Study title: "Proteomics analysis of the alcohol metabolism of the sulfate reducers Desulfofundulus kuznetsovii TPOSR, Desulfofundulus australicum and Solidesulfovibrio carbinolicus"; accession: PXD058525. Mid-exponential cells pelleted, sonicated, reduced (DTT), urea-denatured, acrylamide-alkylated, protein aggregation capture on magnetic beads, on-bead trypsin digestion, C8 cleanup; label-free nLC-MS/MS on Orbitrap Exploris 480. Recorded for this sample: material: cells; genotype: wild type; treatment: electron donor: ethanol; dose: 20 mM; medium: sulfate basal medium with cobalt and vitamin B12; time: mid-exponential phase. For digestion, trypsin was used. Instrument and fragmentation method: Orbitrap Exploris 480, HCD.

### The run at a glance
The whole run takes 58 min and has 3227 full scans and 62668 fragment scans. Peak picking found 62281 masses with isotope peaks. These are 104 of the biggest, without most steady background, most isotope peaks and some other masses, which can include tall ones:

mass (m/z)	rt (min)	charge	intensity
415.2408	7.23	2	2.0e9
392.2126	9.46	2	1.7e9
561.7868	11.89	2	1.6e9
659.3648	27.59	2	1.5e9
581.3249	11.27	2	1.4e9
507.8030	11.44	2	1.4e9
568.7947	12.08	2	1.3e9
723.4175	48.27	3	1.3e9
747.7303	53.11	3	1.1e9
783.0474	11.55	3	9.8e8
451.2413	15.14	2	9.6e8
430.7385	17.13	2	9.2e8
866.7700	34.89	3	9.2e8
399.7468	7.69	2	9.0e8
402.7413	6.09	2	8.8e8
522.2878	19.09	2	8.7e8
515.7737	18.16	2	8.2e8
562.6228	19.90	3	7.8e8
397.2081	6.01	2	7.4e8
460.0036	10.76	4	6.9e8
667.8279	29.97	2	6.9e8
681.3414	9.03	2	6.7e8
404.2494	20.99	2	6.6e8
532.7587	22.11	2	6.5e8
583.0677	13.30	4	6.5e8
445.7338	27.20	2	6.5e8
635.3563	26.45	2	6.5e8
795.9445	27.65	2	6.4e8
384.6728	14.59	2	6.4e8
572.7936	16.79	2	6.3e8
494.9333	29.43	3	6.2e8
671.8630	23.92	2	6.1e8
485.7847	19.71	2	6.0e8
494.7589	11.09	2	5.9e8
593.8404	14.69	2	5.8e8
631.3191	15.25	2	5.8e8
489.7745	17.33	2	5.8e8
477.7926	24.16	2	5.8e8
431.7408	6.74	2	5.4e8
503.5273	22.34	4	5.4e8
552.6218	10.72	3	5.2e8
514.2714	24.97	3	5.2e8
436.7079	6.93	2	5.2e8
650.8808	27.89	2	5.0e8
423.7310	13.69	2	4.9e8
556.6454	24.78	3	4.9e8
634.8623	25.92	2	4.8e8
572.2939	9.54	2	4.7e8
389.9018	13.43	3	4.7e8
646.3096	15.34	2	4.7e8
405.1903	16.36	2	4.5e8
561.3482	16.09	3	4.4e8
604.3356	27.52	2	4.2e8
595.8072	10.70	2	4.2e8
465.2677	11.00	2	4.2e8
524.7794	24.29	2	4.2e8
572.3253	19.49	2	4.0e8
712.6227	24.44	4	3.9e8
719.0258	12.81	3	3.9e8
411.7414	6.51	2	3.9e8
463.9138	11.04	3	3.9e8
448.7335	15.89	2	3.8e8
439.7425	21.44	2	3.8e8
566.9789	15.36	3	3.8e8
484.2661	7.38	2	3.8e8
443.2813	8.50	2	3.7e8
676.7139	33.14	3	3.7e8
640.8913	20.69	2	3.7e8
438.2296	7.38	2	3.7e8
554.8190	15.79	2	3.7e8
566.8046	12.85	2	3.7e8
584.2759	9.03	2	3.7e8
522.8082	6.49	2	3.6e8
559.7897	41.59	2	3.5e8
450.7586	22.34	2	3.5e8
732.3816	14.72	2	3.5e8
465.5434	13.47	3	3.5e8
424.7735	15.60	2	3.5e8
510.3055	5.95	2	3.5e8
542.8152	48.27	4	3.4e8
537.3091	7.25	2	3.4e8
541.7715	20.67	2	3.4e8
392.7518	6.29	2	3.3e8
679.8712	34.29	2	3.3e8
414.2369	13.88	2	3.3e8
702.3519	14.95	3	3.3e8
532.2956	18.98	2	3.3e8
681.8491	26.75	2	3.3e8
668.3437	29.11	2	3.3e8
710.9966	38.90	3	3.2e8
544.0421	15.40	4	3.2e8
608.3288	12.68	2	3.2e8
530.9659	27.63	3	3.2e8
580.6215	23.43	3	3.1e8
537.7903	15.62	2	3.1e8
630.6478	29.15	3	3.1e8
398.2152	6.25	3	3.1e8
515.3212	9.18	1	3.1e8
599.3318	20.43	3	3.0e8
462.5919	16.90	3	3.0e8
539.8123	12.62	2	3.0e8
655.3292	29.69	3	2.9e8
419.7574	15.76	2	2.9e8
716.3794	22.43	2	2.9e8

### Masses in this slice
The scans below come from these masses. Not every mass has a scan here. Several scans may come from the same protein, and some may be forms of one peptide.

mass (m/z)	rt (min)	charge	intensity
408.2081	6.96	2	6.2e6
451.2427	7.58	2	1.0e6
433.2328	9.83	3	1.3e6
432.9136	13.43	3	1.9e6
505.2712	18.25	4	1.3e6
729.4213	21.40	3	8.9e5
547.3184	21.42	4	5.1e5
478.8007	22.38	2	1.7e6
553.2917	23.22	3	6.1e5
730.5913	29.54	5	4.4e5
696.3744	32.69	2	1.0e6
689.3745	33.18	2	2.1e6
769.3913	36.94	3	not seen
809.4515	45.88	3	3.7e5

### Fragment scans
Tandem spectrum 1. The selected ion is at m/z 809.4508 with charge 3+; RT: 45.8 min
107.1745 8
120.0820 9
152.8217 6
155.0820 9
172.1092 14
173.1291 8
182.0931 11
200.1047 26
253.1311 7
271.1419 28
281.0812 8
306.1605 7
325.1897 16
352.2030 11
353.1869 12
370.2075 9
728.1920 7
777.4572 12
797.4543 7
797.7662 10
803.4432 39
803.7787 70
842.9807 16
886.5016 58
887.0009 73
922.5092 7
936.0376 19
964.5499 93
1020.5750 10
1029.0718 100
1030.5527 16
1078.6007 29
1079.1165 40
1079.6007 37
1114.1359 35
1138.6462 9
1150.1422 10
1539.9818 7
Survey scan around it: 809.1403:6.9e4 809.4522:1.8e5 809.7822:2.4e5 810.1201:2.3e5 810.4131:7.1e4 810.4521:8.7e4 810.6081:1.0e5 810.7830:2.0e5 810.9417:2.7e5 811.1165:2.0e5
Potential peptides:
* QAAVEGVSMNTLAVALLAEGLGRR, 90%
Ion assignments: a2 at 172.1092, b2-H2O at 182.0931, b2 at 200.1047, b3-H2O at 253.1311, b3 at 271.1419, b4-H2O at 352.2030, b4-NH3 at 353.1869, b4 at 370.2075, y15++ at 777.4572, prec-H2O+++ at 803.4432, prec-NH3+++ at 803.7787, y16++ at 842.9807, y17++ at 886.5016, y17++ isotope at 887.0009, y18++ at 936.0376, y19++ at 964.5499, y20++ at 1029.0718, y21++ at 1078.6007, y22++ at 1114.1359

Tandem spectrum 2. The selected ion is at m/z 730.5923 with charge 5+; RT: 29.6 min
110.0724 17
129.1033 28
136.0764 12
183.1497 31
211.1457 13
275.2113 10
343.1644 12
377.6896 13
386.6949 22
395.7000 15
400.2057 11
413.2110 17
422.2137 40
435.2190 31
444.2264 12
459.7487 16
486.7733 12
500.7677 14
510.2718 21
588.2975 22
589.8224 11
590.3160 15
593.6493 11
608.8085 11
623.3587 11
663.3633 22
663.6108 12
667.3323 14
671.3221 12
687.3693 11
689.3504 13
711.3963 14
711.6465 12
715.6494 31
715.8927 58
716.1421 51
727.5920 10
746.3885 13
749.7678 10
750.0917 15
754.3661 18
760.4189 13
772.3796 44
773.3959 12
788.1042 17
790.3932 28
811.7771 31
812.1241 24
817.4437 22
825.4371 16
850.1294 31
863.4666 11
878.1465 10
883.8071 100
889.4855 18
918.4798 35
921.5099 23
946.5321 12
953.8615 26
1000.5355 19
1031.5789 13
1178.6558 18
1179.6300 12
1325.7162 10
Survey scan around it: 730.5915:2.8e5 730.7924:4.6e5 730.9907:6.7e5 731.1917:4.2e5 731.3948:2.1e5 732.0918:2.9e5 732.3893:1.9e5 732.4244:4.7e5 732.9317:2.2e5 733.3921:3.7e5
Potential peptides:
* AEHHLTTPITDADVEKLKTGDVVFITGHIYTAR, 99%
Ion assignments: imm(H) at 110.0724, imm(Y) at 136.0764, internal-PI-CO at 183.1497, internal-PI at 211.1457, b7-H2O++ at 386.6949, b7++ at 395.7000, b8-H2O++ at 435.2190, b8++ at 444.2264, y8++ at 459.7487, b9++ at 500.7677, y4 at 510.2718, b5 at 588.2975, y10++ at 589.8224, b11++ at 608.8085, y5 at 623.3587, b6-H2O at 671.3221, b6 at 689.3504, y20+++ at 749.7678, y6 at 760.4189, b7-H2O at 772.3796, y21+++ at 788.1042, b7 at 790.3932, y22+++ at 811.7771, y7 at 817.4437, y15++ at 825.4371, y23+++ at 850.1294, y24+++ at 883.8071, y16++ at 889.4855, y8 at 918.4798, y25+++ at 921.5099, y26+++ at 953.8615, b9 at 1000.5355, y9 at 1031.5789, y10 at 1178.6558

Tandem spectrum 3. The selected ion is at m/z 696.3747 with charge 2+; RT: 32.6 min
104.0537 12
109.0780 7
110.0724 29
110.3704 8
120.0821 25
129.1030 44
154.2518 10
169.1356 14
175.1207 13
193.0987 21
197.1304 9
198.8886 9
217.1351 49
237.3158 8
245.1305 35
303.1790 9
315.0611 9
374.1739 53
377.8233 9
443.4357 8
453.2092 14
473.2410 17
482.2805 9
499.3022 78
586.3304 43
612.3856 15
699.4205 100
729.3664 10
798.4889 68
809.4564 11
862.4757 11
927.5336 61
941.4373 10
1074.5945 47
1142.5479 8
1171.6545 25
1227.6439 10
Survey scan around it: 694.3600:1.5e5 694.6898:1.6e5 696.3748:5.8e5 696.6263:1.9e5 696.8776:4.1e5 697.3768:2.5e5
Potential peptides:
* GYPFEVSIPVGAR, 99%
Ion assignments: imm(F) at 120.0821, internal-PV-CO at 169.1356, y1 at 175.1207, a2 at 193.0987, internal-PV at 197.1304, internal-PF-CO at 217.1351, internal-PF at 245.1305, y3 at 303.1790, internal-PFE at 374.1739, internal-PFEV at 473.2410, y5-NH3 at 482.2805, y5 at 499.3022, y11++ at 586.3304, y6 at 612.3856, y7 at 699.4205, y8 at 798.4889, y9 at 927.5336, y10 at 1074.5945, y11 at 1171.6545

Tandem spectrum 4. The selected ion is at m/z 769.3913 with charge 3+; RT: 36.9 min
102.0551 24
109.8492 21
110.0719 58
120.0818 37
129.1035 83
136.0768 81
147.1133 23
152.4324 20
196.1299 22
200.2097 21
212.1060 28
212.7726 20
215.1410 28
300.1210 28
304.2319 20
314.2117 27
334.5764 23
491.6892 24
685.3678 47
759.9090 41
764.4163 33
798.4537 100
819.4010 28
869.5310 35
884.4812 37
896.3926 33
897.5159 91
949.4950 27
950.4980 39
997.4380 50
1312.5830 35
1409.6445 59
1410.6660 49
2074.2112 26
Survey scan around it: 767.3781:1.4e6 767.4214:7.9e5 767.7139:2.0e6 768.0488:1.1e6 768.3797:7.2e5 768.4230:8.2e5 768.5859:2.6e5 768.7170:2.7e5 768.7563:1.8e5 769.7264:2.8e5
Potential peptides:
* SRLEAAGLVPSDITSWDDFAR, 90%
Ion assignments: imm(E) at 102.0551, imm(F) at 120.0818, internal-PSD at 300.1210, b7 at 685.3678, b8 at 798.4537, y7 at 896.3926, b9 at 897.5159, y8 at 997.4380, y11 at 1312.5830, y12 at 1409.6445

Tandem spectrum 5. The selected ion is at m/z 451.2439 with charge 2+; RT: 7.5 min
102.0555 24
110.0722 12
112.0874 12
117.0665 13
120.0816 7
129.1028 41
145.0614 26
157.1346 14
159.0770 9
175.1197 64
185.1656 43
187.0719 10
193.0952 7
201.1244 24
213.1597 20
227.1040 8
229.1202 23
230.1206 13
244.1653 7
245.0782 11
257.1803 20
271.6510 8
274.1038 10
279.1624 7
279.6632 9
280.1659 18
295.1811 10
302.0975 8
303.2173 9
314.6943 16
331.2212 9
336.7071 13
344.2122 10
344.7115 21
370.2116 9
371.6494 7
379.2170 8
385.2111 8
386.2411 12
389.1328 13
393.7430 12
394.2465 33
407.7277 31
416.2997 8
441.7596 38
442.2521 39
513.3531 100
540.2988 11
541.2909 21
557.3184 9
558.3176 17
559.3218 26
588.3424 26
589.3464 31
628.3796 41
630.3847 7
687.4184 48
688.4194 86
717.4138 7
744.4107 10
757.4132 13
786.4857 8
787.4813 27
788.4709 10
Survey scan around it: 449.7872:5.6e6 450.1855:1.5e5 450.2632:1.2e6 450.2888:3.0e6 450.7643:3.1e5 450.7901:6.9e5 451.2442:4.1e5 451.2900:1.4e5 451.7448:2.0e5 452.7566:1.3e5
Potential peptides:
* SGEPVEKR, 60%
* other, 40%
Ion assignments: imm(E) at 102.0555, imm(R-NH3) at 112.0874, a2 at 117.0665, b2 at 145.0614, y1 at 175.1197, b3 at 274.1038, y2 at 303.2173, y5++ at 314.6943, y6-H2O++ at 370.2116, y6++ at 379.2170, y7++ at 407.7277, y5 at 628.3796, y6 at 757.4132

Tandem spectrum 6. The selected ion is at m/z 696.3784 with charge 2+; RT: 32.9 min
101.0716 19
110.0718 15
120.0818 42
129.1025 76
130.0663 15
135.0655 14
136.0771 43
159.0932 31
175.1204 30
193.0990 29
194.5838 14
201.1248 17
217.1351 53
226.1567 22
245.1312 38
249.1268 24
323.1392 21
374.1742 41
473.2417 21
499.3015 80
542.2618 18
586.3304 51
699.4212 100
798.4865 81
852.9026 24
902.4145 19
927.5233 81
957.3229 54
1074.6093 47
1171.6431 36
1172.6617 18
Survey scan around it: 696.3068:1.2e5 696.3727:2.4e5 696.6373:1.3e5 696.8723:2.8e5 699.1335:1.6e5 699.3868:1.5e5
Same precursor as scan 3 and at about the same time. Recurring here: that scan's y1, y5, y7, y8, y9, y10, y11 and y11++.
Potential peptides:
* GYPFEVSIPVGAR, 90%
Ion assignments: imm(F) at 120.0818, imm(Y) at 136.0771, y1 at 175.1204, a2 at 193.0990, internal-SI at 201.1248, internal-PF-CO at 217.1351, internal-PF at 245.1312, internal-PFE at 374.1742, internal-PFEV at 473.2417, y5 at 499.3015, y11++ at 586.3304, y7 at 699.4212, y8 at 798.4865, y9 at 927.5233, y10 at 1074.6093, y11 at 1171.6431

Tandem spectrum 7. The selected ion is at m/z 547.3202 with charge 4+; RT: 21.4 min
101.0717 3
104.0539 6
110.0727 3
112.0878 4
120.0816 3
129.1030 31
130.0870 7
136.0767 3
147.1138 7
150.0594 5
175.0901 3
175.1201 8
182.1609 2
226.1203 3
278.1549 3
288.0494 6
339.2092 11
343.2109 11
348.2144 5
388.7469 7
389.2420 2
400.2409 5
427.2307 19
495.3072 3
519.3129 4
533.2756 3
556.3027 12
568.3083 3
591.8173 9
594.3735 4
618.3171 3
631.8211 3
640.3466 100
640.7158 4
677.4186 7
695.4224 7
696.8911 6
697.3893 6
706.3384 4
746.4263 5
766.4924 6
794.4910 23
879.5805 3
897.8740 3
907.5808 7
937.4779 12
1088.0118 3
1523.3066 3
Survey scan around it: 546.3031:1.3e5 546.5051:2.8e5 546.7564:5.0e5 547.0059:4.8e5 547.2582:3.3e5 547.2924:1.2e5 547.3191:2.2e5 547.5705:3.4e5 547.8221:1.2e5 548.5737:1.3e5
Potential peptides:
* LRPQVTVLPAGETIRPDAPR, 90%
Ion assignments: imm(Q) at 101.0717, imm(R-NH3) at 112.0878, y1 at 175.1201, internal-PQ at 226.1203, y5++ at 278.1549, b6-H2O++ at 339.2092, y3 at 343.2109, b6++ at 348.2144, b7-H2O++ at 388.7469, b7-NH3++ at 389.2420, y12+++ at 427.2307, b4 at 495.3072, y10++ at 556.3027, y11++ at 591.8173, b5 at 594.3735, y12-NH3++ at 631.8211, y12++ at 640.3466, b6-H2O at 677.4186, b6 at 695.4224, y13++ at 696.8911, y13++ isotope at 697.3893, y14++ at 746.4263, b7 at 794.4910, a8 at 879.5805, b8 at 907.5808

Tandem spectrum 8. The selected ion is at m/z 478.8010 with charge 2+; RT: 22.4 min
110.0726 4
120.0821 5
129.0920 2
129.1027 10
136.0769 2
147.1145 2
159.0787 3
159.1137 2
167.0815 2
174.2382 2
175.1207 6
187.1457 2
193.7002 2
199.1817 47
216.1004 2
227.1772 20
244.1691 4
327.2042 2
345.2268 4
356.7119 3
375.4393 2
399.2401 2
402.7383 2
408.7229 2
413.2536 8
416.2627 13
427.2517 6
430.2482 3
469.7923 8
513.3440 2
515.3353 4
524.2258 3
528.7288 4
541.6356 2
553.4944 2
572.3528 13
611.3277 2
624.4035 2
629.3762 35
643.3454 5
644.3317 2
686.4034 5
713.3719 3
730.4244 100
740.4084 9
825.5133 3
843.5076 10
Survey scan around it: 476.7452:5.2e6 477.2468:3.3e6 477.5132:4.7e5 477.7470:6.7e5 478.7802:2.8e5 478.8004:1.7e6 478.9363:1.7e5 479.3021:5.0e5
Potential peptides:
* LLTGGVAGLR, 99%
Ion assignments: internal-TG at 159.0787, y1 at 175.1207, a2 at 199.1817, internal-TGG at 216.1004, b2 at 227.1772, y3 at 345.2268, y8-H2O++ at 356.7119, y4-NH3 at 399.2401, y9-H2O++ at 413.2536, y4 at 416.2627, prec-H2O++ at 469.7923, y5 at 515.3353, y6 at 572.3528, y7 at 629.3762, y8 at 730.4244, y9 at 843.5076

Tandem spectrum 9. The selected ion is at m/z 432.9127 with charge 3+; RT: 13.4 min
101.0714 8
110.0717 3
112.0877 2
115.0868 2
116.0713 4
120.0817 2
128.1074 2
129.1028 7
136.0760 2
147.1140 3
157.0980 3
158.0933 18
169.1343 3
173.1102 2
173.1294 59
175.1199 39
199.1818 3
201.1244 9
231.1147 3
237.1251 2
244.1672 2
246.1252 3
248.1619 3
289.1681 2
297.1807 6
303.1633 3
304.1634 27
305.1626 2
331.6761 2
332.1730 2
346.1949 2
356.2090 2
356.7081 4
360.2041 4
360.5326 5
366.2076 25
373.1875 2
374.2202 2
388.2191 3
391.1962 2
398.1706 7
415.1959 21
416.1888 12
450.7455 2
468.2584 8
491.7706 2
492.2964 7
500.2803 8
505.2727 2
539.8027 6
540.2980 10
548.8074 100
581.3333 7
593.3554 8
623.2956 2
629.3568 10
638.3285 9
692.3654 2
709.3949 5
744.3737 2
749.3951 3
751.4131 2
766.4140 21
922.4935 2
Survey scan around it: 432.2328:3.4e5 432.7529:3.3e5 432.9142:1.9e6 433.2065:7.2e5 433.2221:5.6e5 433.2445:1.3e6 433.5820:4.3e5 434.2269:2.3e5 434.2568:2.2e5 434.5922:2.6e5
Potential peptides:
* TVPVRDHGLFR, 99%
Ion assignments: imm(H) at 110.0717, imm(R-NH3) at 112.0877, imm(F) at 120.0817, y1-NH3 at 158.0933, a2 at 173.1294, y1 at 175.1199, b2 at 201.1244, y2-NH3 at 305.1626, y9+++ at 366.2076, y7++ at 450.7455, internal-PVRD at 468.2584, y8-NH3++ at 491.7706, y4 at 492.2964, y8++ at 500.2803, y9-H2O++ at 539.8027, y9-NH3++ at 540.2980, y9++ at 548.8074, y5 at 629.3568

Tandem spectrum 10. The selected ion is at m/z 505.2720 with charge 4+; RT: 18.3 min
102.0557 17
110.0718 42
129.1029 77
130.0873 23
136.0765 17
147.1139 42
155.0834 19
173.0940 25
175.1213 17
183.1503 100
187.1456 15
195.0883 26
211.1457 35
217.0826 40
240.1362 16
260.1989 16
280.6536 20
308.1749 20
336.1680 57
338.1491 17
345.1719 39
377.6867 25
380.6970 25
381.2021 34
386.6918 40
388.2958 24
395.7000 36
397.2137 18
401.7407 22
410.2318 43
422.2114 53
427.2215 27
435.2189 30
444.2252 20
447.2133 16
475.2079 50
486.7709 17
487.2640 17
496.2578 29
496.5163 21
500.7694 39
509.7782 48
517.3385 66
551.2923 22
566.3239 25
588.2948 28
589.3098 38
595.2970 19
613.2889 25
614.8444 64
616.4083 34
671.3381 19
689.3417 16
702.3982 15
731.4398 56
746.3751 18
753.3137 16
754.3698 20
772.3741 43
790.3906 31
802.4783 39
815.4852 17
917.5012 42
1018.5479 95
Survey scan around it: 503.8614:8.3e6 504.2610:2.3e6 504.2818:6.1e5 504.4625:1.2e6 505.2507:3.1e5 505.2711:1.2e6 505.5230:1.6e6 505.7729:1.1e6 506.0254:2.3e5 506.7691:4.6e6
Relative to scan 2, this peptide measures about 1630.87 Da lighter. Shared peaks include scan 2's b5, b6, b7, b7++, b8++ and b9++. Shifted by that mass, divided by the ion's charge: that scan's y26+++ to 410.2318 (y11+++ here).
Potential peptides:
* AEHHLTTPITDADVEKLK, 99%
Ion assignments: imm(E) at 102.0557, imm(H) at 110.0718, y1-H2O at 129.1029, y1-NH3 at 130.0873, y1 at 147.1139, a2 at 173.0940, internal-PI-CO at 183.1503, internal-PI at 211.1457, internal-TD at 217.0826, y2 at 260.1989, b6-H2O++ at 336.1680, b3 at 338.1491, b6++ at 345.1719, b7-H2O++ at 386.6918, y3 at 388.2958, b7++ at 395.7000, y7++ at 401.7407, y11+++ at 410.2318, internal-PITD at 427.2215, b8-H2O++ at 435.2189, b8++ at 444.2252, a4 at 447.2133, b4 at 475.2079, b9++ at 500.7694, y9++ at 509.7782, y4 at 517.3385, b10++ at 551.2923, y10++ at 566.3239, b5 at 588.2948, internal-PITDAD at 613.2889, y11++ at 614.8444, y5 at 616.4083, b6-H2O at 671.3381, b6 at 689.3417, y6 at 731.4398, b7-H2O at 772.3741, b7 at 790.3906, y7 at 802.4783, y8 at 917.5012, y9 at 1018.5479

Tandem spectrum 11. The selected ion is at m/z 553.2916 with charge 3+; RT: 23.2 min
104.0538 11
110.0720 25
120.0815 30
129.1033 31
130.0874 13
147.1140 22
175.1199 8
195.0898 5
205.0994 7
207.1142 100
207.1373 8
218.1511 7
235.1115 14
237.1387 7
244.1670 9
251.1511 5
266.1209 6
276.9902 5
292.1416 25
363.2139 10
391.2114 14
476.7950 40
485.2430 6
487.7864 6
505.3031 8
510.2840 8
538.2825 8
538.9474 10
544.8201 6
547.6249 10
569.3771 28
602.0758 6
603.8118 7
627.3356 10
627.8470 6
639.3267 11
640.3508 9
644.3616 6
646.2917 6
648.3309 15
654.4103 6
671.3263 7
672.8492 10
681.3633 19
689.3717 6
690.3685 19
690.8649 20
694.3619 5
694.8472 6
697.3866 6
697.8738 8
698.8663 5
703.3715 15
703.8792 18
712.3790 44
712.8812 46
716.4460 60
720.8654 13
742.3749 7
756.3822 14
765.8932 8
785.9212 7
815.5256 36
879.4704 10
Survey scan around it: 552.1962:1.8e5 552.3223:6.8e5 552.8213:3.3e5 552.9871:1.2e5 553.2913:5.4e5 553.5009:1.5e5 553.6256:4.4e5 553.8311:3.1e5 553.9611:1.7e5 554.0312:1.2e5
Potential peptides: none found

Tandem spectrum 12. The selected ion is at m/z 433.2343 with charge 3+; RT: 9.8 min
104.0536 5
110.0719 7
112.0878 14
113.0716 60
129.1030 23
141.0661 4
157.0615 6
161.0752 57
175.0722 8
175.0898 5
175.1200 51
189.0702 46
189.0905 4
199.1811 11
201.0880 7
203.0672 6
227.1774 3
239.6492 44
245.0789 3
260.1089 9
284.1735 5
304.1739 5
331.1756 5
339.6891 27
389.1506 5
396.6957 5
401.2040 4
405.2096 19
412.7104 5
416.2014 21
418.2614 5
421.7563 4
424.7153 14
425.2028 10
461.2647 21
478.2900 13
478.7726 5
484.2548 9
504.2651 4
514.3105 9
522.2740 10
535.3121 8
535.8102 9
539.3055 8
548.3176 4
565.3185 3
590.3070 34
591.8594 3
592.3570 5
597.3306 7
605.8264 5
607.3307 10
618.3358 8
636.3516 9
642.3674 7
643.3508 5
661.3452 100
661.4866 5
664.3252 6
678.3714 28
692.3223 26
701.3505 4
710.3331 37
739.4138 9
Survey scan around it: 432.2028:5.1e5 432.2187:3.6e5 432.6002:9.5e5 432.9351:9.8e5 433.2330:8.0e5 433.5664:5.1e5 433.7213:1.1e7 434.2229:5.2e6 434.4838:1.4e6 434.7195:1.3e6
Potential peptides:
* SDEVKAALAEHK, 90%
Ion assignments: imm(H) at 110.0719, y1-H2O at 129.1030, a2 at 175.0722, b2 at 203.0672, y2 at 284.1735, y4 at 484.2548, y10-H2O++ at 539.3055, y10++ at 548.3176, y11++ at 605.8264, b7 at 701.3505, y7 at 739.4138

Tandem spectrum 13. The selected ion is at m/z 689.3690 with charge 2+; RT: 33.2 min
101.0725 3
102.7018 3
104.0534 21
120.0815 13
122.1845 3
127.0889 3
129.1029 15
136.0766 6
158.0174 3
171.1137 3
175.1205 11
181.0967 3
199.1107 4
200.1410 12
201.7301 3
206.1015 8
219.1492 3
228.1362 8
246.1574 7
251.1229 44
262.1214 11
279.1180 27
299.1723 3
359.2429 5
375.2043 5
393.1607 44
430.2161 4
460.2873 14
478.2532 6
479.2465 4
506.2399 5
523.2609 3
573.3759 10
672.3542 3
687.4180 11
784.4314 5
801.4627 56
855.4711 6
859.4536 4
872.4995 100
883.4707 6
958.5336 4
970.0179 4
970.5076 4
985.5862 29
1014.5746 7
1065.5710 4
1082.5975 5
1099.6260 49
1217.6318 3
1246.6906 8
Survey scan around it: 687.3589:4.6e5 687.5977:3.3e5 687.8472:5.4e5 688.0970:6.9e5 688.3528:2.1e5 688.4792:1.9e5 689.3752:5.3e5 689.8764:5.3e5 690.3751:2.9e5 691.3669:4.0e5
Potential peptides:
* MFNLANNLTLAR, 90%
Ion assignments: imm(M) at 104.0534, imm(F) at 120.0815, y1 at 175.1205, internal-NL-CO at 200.1410, internal-NL at 228.1362, y2 at 246.1574, a2 at 251.1229, internal-FN at 262.1214, b2 at 279.1180, internal-NLA at 299.1723, y3 at 359.2429, internal-FNL at 375.2043, b3 at 393.1607, y4 at 460.2873, a4 at 478.2532, b4 at 506.2399, y5 at 573.3759, y6 at 687.4180, y7-NH3 at 784.4314, y7 at 801.4627, y8-NH3 at 855.4711, y8 at 872.4995, y9 at 985.5862, y10-NH3 at 1082.5975, y10 at 1099.6260, y11 at 1246.6906

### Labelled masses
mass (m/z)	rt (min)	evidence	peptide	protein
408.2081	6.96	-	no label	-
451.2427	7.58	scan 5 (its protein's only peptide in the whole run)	SGEPVEKR (uncertain)	glmS, if the peptide is right (rests on one peptide)
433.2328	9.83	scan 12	SDEVKAALAEHK	Fumarate hydratase (A0A4P6HN80)
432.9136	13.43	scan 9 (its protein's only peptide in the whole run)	TVPVRDHGLFR	Glycine transporter domain-containing protein (A0A4V0YQD2) (rests on one peptide)
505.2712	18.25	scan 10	AEHHLTTPITDADVEKLK	Fumarate hydratase (A0A4P6HN80)
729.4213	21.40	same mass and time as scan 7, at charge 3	LRPQVTVLPAGETIRPDAPR	Phenylacetate--CoA ligase (A0A4P6HPG1)
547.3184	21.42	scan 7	LRPQVTVLPAGETIRPDAPR	Phenylacetate--CoA ligase (A0A4P6HPG1)
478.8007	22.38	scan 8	LLTGGVAGLR	Phenylacetate--CoA ligase (A0A4P6HPG1)
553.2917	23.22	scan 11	no label	-
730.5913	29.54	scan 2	AEHHLTTPITDADVEKLKTGDVVFITGHIYTAR	Fumarate hydratase (A0A4P6HN80)
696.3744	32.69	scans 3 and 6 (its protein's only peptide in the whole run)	GYPFEVSIPVGAR	mRNA-degrading endonuclease (A0A4P6HU22) (rests on one peptide)
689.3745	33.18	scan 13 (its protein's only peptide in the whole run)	MFNLANNLTLAR	pgsA (rests on one peptide)
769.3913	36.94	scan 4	SRLEAAGLVPSDITSWDDFAR	Phenylacetate--CoA ligase (A0A4P6HPG1)
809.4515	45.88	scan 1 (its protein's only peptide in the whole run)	QAAVEGVSMNTLAVALLAEGLGRR	Toxin-antitoxin system HicB family antitoxin (A0A4V0YQE1) (rests on one peptide)

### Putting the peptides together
- Scans 2, 10 and 12: 3 peptides of Fumarate hydratase (C3Y92_04750, A0A4P6HN80, Solidesulfovibrio carbinolicus). These scans cover residues 2-34 and 107-118 of its 180 residues.
- Scans 4, 7 and 8: 3 peptides of Phenylacetate--CoA ligase (C3Y92_15980, A0A4P6HPG1, Solidesulfovibrio carbinolicus). These scans cover residues 46-66, 88-97 and 395-414 of its 422 residues.